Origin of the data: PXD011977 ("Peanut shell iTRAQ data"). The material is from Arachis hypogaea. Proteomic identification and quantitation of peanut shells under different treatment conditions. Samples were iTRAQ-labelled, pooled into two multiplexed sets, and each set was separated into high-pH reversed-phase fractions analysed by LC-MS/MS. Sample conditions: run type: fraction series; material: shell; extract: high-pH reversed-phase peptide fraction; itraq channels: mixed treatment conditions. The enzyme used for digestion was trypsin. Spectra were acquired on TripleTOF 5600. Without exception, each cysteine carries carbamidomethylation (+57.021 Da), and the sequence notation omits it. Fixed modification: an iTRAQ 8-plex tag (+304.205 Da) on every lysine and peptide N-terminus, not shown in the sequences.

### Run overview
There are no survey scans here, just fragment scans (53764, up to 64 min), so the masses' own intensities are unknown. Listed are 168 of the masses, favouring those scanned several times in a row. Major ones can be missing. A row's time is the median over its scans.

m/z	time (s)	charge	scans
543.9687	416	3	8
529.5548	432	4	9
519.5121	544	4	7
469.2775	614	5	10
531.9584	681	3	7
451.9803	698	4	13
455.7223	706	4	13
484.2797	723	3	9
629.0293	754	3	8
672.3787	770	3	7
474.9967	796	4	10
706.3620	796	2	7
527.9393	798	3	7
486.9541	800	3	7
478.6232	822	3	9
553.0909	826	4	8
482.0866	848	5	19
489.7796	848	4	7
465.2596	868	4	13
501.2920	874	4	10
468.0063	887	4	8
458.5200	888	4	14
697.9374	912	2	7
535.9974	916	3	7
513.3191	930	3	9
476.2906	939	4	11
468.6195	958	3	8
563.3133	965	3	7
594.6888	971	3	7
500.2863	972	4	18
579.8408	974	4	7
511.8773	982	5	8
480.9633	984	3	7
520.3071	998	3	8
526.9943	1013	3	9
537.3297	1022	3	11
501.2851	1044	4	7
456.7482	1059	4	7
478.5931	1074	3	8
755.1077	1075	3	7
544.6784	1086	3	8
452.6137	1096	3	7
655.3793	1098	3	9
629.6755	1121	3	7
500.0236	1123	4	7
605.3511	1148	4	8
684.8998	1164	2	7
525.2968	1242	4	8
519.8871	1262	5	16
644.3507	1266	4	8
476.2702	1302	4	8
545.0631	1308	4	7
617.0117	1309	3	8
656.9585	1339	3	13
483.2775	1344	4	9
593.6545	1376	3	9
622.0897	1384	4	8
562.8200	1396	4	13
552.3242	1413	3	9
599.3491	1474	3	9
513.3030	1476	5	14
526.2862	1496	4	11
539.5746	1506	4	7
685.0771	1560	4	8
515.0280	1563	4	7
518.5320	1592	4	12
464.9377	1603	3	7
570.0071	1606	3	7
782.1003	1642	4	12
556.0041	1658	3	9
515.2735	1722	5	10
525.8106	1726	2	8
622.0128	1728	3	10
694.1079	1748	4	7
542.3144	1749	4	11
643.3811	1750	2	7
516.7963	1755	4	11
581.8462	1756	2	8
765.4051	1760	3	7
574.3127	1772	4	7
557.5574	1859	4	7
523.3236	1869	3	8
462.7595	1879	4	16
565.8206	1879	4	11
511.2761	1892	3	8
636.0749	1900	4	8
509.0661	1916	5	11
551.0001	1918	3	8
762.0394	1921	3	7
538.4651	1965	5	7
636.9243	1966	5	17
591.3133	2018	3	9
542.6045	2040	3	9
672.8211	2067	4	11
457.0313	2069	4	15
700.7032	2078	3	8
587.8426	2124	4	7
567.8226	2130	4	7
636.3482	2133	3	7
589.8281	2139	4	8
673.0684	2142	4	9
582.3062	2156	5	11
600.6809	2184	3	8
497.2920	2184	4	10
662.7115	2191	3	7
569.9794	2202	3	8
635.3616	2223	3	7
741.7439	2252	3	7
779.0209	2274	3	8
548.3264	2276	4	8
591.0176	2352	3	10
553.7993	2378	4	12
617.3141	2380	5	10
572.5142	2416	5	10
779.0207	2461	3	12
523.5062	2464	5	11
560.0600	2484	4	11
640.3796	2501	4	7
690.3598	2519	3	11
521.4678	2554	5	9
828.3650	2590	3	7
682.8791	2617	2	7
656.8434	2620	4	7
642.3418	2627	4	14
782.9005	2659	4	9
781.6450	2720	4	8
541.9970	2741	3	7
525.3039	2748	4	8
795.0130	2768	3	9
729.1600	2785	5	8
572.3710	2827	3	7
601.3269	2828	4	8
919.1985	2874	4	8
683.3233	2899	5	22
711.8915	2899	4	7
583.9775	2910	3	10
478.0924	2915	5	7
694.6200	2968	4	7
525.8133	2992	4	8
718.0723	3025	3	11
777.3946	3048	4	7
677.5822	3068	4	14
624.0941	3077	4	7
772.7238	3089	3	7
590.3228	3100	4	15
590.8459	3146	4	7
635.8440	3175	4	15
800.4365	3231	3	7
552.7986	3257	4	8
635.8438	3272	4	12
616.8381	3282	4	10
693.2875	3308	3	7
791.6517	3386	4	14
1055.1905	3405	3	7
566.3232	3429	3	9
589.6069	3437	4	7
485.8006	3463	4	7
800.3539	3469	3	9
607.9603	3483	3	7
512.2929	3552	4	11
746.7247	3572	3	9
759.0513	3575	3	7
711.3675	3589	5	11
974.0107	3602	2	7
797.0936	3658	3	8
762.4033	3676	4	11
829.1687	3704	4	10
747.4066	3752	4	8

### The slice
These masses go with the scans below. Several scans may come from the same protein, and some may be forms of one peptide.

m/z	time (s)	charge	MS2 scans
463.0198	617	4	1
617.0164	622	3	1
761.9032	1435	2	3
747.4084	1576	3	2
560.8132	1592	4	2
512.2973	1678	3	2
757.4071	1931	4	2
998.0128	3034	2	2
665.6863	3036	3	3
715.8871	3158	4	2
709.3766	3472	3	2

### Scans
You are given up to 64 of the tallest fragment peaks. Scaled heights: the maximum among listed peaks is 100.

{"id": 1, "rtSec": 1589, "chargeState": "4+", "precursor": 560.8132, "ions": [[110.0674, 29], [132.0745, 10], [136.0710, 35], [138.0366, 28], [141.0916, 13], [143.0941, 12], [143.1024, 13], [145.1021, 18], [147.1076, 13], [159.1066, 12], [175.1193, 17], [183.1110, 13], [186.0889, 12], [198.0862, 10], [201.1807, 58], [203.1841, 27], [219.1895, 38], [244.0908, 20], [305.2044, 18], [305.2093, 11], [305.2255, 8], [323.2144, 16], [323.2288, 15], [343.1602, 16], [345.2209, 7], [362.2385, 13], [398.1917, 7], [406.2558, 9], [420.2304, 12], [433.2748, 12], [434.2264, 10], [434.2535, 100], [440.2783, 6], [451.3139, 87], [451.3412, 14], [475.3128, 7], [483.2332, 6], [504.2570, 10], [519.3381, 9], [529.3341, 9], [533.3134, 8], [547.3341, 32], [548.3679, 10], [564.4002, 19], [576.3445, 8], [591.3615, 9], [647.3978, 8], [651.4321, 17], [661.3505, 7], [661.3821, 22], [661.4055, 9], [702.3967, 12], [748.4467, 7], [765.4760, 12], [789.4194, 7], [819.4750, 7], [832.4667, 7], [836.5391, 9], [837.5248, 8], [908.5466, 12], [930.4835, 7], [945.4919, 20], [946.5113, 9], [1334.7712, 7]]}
Assignments: y1+ = 451.3139, y2+ = 564.4002, y3+ = 651.4321, y4+ = 765.4760, b1+ = 434.2535, b2+ = 547.3341, b3+ = 661.3821, y4-NH3+ = 748.4467, y5-NH3+ = 819.4750, b2-H2O+ = 529.3341, b6-H2O+ = 945.4919, a1+ = 406.2558, a2+ = 519.3381, VDQ internal = 343.1602, tag ion = 305.2093
Likeliest peptide: EINQSSVDQVANSLK
Reliability: secure
From: Protein SIEVE ELEMENT OCCLUSION B (Ahy_B09g097957, A0A444XQB3)

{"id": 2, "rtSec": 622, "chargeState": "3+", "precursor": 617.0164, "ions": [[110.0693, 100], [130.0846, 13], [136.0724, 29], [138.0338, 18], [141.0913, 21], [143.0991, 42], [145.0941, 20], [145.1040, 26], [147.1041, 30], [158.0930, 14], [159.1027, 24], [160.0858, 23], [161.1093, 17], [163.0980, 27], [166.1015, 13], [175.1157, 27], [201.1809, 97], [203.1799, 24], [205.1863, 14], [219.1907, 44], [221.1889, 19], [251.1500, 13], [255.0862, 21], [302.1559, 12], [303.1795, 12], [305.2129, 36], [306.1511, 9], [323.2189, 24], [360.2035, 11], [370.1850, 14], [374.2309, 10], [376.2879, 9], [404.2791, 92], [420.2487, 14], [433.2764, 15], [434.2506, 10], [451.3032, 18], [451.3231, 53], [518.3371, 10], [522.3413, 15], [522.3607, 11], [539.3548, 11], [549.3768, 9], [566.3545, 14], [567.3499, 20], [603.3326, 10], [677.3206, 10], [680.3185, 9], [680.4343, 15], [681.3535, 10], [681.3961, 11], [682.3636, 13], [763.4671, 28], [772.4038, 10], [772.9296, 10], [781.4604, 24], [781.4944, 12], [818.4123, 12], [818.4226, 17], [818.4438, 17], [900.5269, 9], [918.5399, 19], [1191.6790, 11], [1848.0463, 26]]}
Assignments: y1+ = 451.3231, y2+ = 566.3545, y4+ = 818.4226, b1+ = 404.2791, b2+ = 567.3499, b3+ = 680.4343, b4+ = 781.4944, b5+ = 918.5399, b4-H2O+ = 763.4671, b5-H2O+ = 900.5269, a1+ = 376.2879, a2+ = 539.3548, immonium H = 110.0693, tag ion = 305.2129
Likeliest peptide: VYITHLHDDK
Reliability: secure
From: Protein SIEVE ELEMENT OCCLUSION B (Ahy_B09g097957, A0A444XQB3)

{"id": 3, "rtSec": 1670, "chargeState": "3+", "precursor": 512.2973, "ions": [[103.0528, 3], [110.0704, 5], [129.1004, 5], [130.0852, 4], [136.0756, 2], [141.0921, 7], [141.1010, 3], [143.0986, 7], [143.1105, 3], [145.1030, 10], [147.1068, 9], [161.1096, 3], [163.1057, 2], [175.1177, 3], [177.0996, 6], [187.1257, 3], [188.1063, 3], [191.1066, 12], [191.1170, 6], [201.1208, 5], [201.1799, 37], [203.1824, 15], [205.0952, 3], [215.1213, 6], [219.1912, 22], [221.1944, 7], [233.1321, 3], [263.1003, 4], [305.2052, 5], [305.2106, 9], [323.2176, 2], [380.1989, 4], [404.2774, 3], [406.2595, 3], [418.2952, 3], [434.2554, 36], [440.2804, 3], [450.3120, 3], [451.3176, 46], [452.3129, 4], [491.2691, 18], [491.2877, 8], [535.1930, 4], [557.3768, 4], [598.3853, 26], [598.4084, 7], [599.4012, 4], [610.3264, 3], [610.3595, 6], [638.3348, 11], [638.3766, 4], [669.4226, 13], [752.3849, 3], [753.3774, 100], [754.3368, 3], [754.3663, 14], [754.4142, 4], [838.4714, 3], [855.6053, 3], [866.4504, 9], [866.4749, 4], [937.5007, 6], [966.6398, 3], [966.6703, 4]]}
Assignments: y1+ = 451.3176, y2+ = 598.3853, y3+ = 669.4226, b1+ = 434.2554, b2+ = 491.2691, b3+ = 638.3348, b4+ = 753.3774, b5+ = 866.4504, b6+ = 937.5007, a1+ = 406.2595, a3+ = 610.3595, GF internal = 205.0952, FD internal = 263.1003, tag ion = 305.2106
Likeliest peptide: EGFDIAFK
Reliability: secure
From: Protein SIEVE ELEMENT OCCLUSION B (Ahy_B09g097957, A0A444XQB3)

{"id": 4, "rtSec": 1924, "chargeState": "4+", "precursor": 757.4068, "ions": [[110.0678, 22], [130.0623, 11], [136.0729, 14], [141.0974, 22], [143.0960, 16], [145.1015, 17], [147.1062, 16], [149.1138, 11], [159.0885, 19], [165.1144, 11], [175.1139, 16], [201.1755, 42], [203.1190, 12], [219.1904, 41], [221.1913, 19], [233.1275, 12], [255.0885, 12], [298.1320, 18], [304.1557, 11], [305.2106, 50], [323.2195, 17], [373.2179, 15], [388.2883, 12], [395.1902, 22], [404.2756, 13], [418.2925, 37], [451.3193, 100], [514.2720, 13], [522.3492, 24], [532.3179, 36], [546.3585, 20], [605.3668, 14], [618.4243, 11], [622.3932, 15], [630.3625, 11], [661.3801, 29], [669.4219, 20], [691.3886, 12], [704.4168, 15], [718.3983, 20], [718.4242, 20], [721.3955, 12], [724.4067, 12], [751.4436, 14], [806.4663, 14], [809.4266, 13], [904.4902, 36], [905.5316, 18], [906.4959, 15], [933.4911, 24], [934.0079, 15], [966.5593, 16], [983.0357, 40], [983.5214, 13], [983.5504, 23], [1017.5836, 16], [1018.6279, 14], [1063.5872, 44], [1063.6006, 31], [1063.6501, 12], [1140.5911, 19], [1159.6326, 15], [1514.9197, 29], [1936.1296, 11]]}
Assignments: y1+ = 451.3193, y2+ = 522.3492, y3+ = 669.4219, y6+ = 966.5593, y7+ = 1063.6006, y7++ = 532.3179, b1+ = 418.2925, b2+ = 546.3585, b3+ = 661.3801, b4+ = 718.3983, b5+ = 904.4902, b6+ = 1017.5836, PPAE internal = 395.1902, tag ion = 305.2106
Likeliest peptide: LQDGWLENGDKVPPAEFAK
Reliability: secure
From: Peptidyl-prolyl cis-trans isomerase (Ahy_B03g068852, A0A0A6ZDY1)

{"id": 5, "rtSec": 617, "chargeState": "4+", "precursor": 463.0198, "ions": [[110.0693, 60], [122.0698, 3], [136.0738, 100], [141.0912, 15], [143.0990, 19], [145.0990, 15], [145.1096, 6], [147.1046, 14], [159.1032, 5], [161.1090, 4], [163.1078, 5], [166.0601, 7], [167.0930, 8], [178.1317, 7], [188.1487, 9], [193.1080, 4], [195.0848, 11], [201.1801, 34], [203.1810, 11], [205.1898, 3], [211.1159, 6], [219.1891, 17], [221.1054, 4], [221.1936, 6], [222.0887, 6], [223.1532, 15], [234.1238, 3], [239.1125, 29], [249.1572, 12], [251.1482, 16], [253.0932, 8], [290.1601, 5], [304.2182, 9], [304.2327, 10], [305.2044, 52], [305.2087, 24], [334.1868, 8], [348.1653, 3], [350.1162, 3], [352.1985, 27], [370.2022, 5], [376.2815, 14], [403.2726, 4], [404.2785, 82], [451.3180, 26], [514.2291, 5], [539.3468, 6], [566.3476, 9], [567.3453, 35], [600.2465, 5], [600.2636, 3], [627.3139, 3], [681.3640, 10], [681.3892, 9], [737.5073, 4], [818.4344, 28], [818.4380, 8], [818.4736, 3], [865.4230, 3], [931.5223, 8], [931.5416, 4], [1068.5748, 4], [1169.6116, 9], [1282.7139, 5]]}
Same neutral mass as scan 2, at another charge and at about the same time. Recurring here: that scan's b1+, b2+, y1+, y2+ and y4+.
Assignments: y1+ = 451.3180, y2+ = 566.3476, y3+ = 681.3640, y4+ = 818.4344, y5+ = 931.5223, y6+ = 1068.5748, y7+ = 1169.6116, y8+ = 1282.7139, b1+ = 404.2785, b2+ = 567.3453, a1+ = 376.2815, a2+ = 539.3468, TH-H2O internal = 221.1054, TH internal = 239.1125, HL internal = 251.1482, HD internal = 253.0932, ITH-H2O internal = 334.1868, ITH internal = 352.1985, immonium H = 110.0693, immonium Y = 136.0738
Likeliest peptide: VYITHLHDDK
Reliability: secure
From: Protein SIEVE ELEMENT OCCLUSION B (Ahy_B09g097957, A0A444XQB3)

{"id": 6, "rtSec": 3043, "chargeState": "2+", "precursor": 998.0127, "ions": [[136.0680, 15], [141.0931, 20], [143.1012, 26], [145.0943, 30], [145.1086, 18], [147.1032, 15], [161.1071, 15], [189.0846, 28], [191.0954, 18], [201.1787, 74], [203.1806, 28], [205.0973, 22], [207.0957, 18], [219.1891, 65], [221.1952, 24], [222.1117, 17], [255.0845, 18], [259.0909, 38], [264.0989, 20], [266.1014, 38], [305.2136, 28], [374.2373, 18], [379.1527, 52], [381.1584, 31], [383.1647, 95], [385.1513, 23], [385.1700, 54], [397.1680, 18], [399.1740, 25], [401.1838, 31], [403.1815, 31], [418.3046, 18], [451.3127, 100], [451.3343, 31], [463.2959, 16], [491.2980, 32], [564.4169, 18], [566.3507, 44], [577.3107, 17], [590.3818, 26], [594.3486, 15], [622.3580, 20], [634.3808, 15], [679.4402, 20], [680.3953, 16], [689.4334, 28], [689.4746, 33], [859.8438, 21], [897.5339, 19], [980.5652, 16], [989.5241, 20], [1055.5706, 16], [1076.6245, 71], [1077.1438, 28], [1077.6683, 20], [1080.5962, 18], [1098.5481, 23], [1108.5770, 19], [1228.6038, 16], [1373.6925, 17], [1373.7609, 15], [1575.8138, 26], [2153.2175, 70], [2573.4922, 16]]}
Assignments: y1+ = 451.3127, y2+ = 566.3507, y3+ = 679.4402, y5+ = 897.5339, y9+ = 1373.7609, b1+ = 491.2980, b6+ = 1098.5481, y6-H2O+ = 980.5652, b7-NH3+ = 1228.6038, a1+ = 463.2959, a2+ = 594.3486, p-NH3++ = 989.5241, tag ion = 305.2136
Likeliest peptide: WMNNFTFALDK
Reliability: secure
From: Protein SIEVE ELEMENT OCCLUSION B (Ahy_B09g097957, A0A444XQB3)

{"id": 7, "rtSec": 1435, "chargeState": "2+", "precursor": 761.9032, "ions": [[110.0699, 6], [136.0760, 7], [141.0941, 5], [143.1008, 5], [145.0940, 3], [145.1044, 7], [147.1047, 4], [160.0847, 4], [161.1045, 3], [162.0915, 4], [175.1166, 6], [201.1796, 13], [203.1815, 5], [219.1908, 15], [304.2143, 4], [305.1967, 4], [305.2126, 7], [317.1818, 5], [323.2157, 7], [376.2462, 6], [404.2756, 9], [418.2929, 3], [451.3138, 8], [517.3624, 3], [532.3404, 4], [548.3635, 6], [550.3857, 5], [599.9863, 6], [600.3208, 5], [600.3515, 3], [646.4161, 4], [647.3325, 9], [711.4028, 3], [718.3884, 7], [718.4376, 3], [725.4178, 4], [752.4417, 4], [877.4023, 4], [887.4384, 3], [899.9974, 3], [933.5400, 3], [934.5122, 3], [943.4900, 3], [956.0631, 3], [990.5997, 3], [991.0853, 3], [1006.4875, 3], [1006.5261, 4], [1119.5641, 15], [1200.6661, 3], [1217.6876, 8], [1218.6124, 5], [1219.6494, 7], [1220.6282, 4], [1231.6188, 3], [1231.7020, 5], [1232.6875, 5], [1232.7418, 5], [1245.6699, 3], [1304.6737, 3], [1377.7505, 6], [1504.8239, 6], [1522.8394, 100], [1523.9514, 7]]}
Assignments: y1+ = 175.1166, y6+ = 647.3325, y8+ = 877.4023, y10+ = 1119.5641, b1+ = 404.2756, b2+ = 517.3624, b3+ = 646.4161, b9+ = 1217.6876, tag ion = 305.2126
Likeliest peptide: VLETEGLGNMR
Reliability: probable
From: Complex III subunit II (Ahy_B08g094418, A0A444Y8T0)

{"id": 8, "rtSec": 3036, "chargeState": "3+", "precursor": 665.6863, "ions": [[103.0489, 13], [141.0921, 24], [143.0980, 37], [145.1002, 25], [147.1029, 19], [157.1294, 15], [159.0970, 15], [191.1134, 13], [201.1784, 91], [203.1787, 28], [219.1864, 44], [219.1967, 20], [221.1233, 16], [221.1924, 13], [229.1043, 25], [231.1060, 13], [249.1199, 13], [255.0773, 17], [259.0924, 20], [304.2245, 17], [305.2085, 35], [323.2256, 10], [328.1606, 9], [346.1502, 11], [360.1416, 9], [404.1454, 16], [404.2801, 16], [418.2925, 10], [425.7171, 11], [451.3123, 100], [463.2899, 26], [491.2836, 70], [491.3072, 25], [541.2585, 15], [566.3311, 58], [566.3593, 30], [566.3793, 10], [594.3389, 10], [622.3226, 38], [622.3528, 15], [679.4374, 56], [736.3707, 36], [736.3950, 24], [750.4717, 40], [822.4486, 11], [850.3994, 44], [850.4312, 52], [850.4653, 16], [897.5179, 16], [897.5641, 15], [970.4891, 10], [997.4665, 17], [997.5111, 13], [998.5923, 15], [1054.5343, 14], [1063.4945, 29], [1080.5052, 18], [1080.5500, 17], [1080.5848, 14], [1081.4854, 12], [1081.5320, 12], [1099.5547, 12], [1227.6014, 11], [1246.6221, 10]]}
Same neutral mass as scan 6, in a different charge state and at about the same time. Shared peaks include that scan's y1+, y3+ and y5+.
Assignments: y1+ = 451.3123, y2+ = 566.3311, y3+ = 679.4374, y4+ = 750.4717, y5+ = 897.5179, y6+ = 998.5923, b1+ = 491.2836, b2+ = 622.3226, b3+ = 736.3707, b4+ = 850.4312, b5+ = 997.4665, b6-H2O+ = 1080.5052, b6-NH3+ = 1081.4854, b7-H2O+ = 1227.6014, a1+ = 463.2899, a2+ = 594.3389, tag ion = 305.2085
Likeliest peptide: WMNNFTFALDK
Reliability: secure
From: Protein SIEVE ELEMENT OCCLUSION B (Ahy_B09g097957, A0A444XQB3)

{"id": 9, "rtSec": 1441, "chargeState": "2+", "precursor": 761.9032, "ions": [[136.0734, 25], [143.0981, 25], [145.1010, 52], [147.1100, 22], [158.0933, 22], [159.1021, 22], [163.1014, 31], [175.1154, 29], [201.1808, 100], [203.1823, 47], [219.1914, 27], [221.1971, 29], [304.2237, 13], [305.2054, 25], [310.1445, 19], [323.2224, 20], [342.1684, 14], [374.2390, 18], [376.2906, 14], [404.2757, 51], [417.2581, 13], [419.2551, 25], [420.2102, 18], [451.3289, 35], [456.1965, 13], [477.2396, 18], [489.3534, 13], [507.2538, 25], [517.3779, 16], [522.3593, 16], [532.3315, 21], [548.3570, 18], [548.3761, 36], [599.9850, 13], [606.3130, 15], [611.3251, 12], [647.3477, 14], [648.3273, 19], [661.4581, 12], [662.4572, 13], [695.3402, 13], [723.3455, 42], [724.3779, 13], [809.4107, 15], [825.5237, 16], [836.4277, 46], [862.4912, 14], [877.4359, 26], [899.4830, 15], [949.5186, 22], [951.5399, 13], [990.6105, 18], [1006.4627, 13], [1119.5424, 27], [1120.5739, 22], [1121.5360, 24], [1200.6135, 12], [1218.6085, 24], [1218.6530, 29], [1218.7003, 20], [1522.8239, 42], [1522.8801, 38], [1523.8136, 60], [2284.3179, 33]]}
Assignments: y3+ = 420.2102, y8+ = 877.4359, y9+ = 1006.4627, y10+ = 1119.5424, b1+ = 404.2757, y1-NH3+ = 158.0933, a1+ = 376.2906, p+ = 1522.8239
Likeliest peptide: VLETEGLGNMR
Reliability: probable
From: Complex III subunit II (Ahy_B08g094418, A0A444Y8T0)
Likely also present: SDSELLGPNNQYLPK (3+), giving y3+ = 661.4581, b4+ = 723.3455, b5+ = 836.4277, b6+ = 949.5186

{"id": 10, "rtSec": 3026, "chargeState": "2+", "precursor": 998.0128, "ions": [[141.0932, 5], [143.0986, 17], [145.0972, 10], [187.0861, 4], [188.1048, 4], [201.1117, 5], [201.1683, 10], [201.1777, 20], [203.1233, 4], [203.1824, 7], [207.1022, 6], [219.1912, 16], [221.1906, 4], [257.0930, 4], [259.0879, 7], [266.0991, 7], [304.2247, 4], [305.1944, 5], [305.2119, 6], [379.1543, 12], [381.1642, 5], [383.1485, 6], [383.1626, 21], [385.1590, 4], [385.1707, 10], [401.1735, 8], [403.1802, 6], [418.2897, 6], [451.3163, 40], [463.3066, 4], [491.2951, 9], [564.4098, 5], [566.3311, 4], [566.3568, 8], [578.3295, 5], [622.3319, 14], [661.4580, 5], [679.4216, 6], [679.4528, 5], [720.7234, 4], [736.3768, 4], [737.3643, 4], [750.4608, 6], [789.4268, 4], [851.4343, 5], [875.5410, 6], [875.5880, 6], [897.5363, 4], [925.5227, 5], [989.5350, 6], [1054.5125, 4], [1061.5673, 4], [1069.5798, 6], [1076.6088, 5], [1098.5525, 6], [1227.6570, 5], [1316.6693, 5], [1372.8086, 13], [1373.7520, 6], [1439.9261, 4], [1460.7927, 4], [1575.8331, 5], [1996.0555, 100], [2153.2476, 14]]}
The same precursor as scan 6 and at about the same time. Recurring here: scan 6's b1+, b6+, y1+, y5+ and y9+.
Assignments: y1+ = 451.3163, y3+ = 679.4216, y4+ = 750.4608, y5+ = 897.5363, y9+ = 1373.7520, b1+ = 491.2951, b2+ = 622.3319, b3+ = 736.3768, b6+ = 1098.5525, p-NH3++ = 989.5350, tag ion = 305.2119
Likeliest peptide: WMNNFTFALDK
Reliability: secure
From: Protein SIEVE ELEMENT OCCLUSION B (Ahy_B09g097957, A0A444XQB3)

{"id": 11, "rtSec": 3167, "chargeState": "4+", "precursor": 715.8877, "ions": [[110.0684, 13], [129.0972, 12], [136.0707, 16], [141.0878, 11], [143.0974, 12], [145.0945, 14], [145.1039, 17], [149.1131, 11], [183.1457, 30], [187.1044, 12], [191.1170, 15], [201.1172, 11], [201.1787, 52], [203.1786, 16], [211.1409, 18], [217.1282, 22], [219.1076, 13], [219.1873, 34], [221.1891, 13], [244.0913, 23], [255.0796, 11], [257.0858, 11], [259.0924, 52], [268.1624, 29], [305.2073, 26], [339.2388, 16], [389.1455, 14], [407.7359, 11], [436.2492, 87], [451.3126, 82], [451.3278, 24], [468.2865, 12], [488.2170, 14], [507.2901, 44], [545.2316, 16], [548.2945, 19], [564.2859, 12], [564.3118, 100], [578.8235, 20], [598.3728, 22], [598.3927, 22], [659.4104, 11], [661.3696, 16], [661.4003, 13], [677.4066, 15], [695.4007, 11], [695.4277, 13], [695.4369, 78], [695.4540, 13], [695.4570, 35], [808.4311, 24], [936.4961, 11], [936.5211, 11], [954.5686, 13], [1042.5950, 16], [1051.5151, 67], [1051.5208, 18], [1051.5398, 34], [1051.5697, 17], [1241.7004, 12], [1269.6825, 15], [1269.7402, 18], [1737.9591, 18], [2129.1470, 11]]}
Assignments: y1+ = 451.3126, y2+ = 598.3927, y3+ = 695.4369, y6+ = 954.5686, b1+ = 436.2492, b2+ = 507.2901, b3+ = 564.3118, b4+ = 661.3696, b5+ = 808.4311, b6+ = 936.4961, b7+ = 1051.5208, PFQD internal = 488.2170
Likeliest peptide: MAGPFQDVAFATPIGVTSAPFK
Reliability: secure
From: a variant or close relative of Peptidyl-prolyl cis-trans isomerase (Ahy_B03g068852, A0A0A6ZDY1)

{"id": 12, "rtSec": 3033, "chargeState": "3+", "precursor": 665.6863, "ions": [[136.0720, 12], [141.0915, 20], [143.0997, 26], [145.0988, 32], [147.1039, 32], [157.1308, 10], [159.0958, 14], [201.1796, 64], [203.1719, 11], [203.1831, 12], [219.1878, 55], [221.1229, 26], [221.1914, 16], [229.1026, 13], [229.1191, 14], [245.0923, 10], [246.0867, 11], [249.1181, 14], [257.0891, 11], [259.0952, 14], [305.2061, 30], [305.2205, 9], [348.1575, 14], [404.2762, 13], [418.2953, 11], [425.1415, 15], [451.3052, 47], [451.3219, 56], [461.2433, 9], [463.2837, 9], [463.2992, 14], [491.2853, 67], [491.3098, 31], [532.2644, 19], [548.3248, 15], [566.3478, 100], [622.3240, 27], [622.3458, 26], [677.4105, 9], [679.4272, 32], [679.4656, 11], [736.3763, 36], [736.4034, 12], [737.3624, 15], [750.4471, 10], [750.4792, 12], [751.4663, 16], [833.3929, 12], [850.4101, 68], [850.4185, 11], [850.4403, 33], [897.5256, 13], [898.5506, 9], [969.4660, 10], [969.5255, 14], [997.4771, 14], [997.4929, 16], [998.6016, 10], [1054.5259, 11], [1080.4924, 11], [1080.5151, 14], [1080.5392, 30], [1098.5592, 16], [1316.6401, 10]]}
The same precursor as scan 8 and at about the same time. Shared peaks include that scan's b2+, b3+, b4+, y1+, y3+, y4+, y5+ and y6+.
Assignments: y1+ = 451.3219, y2+ = 566.3478, y3+ = 679.4272, y4+ = 750.4792, y5+ = 897.5256, y6+ = 998.6016, b1+ = 491.2853, b2+ = 622.3240, b3+ = 736.3763, b4+ = 850.4185, b5+ = 997.4929, b8+ = 1316.6401, y2-H2O+ = 548.3248, b4-NH3+ = 833.3929, b6-H2O+ = 1080.5151, a1+ = 463.2992
Likeliest peptide: WMNNFTFALDK
Reliability: secure
From: Protein SIEVE ELEMENT OCCLUSION B (Ahy_B09g097957, A0A444XQB3)

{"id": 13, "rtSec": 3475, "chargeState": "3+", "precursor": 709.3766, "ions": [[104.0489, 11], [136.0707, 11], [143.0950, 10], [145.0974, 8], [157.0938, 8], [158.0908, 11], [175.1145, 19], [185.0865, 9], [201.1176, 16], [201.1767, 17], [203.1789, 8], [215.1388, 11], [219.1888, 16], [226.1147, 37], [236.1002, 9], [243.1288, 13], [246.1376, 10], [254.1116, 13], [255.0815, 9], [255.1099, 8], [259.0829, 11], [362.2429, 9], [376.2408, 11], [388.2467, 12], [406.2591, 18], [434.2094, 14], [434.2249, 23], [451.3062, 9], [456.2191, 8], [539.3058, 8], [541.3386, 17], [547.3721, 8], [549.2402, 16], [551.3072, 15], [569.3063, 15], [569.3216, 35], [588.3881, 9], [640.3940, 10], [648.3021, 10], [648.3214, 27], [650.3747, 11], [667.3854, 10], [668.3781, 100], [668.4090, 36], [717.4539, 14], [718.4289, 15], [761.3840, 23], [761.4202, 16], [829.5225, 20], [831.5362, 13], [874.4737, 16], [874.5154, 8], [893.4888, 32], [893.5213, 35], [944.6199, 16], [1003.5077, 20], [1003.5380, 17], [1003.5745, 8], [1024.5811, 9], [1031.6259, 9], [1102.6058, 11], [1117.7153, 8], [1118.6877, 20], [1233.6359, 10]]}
Assignments: y3+ = 434.2249, y4+ = 549.2402, y5+ = 648.3214, y6+ = 761.3840, y7+ = 874.4737, y8+ = 1003.5380, y9+ = 1102.6058, y10+ = 1233.6359, b1+ = 406.2591, b2+ = 569.3216, b5+ = 893.4888, y1-NH3+ = 158.0908, b2-H2O+ = 551.3072, b3-H2O+ = 650.3747, a2+ = 541.3386, a3+ = 640.3940
Likeliest peptide: TYVPQMVELLVDCVR
Reliability: secure
From: a variant or close relative of Complex III subunit II (Ahy_B08g094418, A0A444Y8T0)

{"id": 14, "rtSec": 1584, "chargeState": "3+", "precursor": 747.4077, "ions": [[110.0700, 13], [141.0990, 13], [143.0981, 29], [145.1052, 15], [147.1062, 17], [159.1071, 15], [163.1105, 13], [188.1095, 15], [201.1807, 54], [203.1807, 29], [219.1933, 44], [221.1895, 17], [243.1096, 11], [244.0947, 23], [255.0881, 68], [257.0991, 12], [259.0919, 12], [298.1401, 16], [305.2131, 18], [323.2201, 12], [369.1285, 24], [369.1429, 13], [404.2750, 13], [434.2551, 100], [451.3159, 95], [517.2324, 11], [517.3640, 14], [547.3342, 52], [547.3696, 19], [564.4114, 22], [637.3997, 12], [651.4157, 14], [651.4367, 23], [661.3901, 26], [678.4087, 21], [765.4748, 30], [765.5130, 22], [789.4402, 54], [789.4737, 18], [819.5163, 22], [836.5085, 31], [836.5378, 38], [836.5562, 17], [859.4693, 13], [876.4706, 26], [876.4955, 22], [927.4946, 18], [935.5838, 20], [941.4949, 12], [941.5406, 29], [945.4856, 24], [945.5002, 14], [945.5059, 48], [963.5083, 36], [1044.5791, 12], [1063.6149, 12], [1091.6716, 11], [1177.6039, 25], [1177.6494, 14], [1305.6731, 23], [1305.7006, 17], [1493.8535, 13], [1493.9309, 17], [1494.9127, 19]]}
Same neutral mass as scan 1, at another charge and at about the same time. Shared peaks include scan 1's b1+, b2+, b3+, y1+, y2+, y3+ and y4+.
Assignments: y1+ = 451.3159, y2+ = 564.4114, y3+ = 651.4367, y4+ = 765.4748, y5+ = 836.5085, y6+ = 935.5838, b1+ = 434.2551, b2+ = 547.3342, b3+ = 661.3901, b4+ = 789.4402, b5+ = 876.4706, b6+ = 963.5083, b8+ = 1177.6039, b9+ = 1305.6731, y2-NH3+ = 547.3696, b6-H2O+ = 945.5002, b7-H2O+ = 1044.5791, tag ion = 305.2131
Likeliest peptide: EINQSSVDQVANSLK
Reliability: secure
From: Protein SIEVE ELEMENT OCCLUSION B (Ahy_B09g097957, A0A444XQB3)

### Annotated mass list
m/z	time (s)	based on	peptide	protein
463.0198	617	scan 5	VYITHLHDDK	Protein SIEVE ELEMENT OCCLUSION B (A0A444XQB3)
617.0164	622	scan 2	VYITHLHDDK	Protein SIEVE ELEMENT OCCLUSION B (A0A444XQB3)
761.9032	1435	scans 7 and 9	VLETEGLGNMR	Complex III subunit II (A0A444Y8T0)
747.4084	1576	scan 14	EINQSSVDQVANSLK	Protein SIEVE ELEMENT OCCLUSION B (A0A444XQB3)
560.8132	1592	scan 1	EINQSSVDQVANSLK	Protein SIEVE ELEMENT OCCLUSION B (A0A444XQB3)
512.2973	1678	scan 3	EGFDIAFK	Protein SIEVE ELEMENT OCCLUSION B (A0A444XQB3)
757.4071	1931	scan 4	LQDGWLENGDKVPPAEFAK	Peptidyl-prolyl cis-trans isomerase (A0A0A6ZDY1)
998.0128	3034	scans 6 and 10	WMNNFTFALDK	Protein SIEVE ELEMENT OCCLUSION B (A0A444XQB3)
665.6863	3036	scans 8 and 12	WMNNFTFALDK	Protein SIEVE ELEMENT OCCLUSION B (A0A444XQB3)
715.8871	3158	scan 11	MAGPFQDVAFATPIGVTSAPFK	a variant or close relative of Peptidyl-prolyl cis-trans isomerase (A0A0A6ZDY1)
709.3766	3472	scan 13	TYVPQMVELLVDCVR	a variant or close relative of Complex III subunit II (A0A444Y8T0)

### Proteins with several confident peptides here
- Scans 1, 2, 3, 5, 6, 8, 10, 12 and 14: 4 peptides of Protein SIEVE ELEMENT OCCLUSION B (Ahy_B09g097957, A0A444XQB3). These scans cover residues 33-42, 133-147, 477-487 and 590-597 of its 656 residues.
- Scans 4 and 11: 2 peptides of Peptidyl-prolyl cis-trans isomerase (Ahy_B03g068852, A0A0A6ZDY1) or of its close relatives.
- Scans 7, 9 and 13: 2 peptides of Complex III subunit II (Ahy_B08g094418, A0A444Y8T0) or of its close relatives.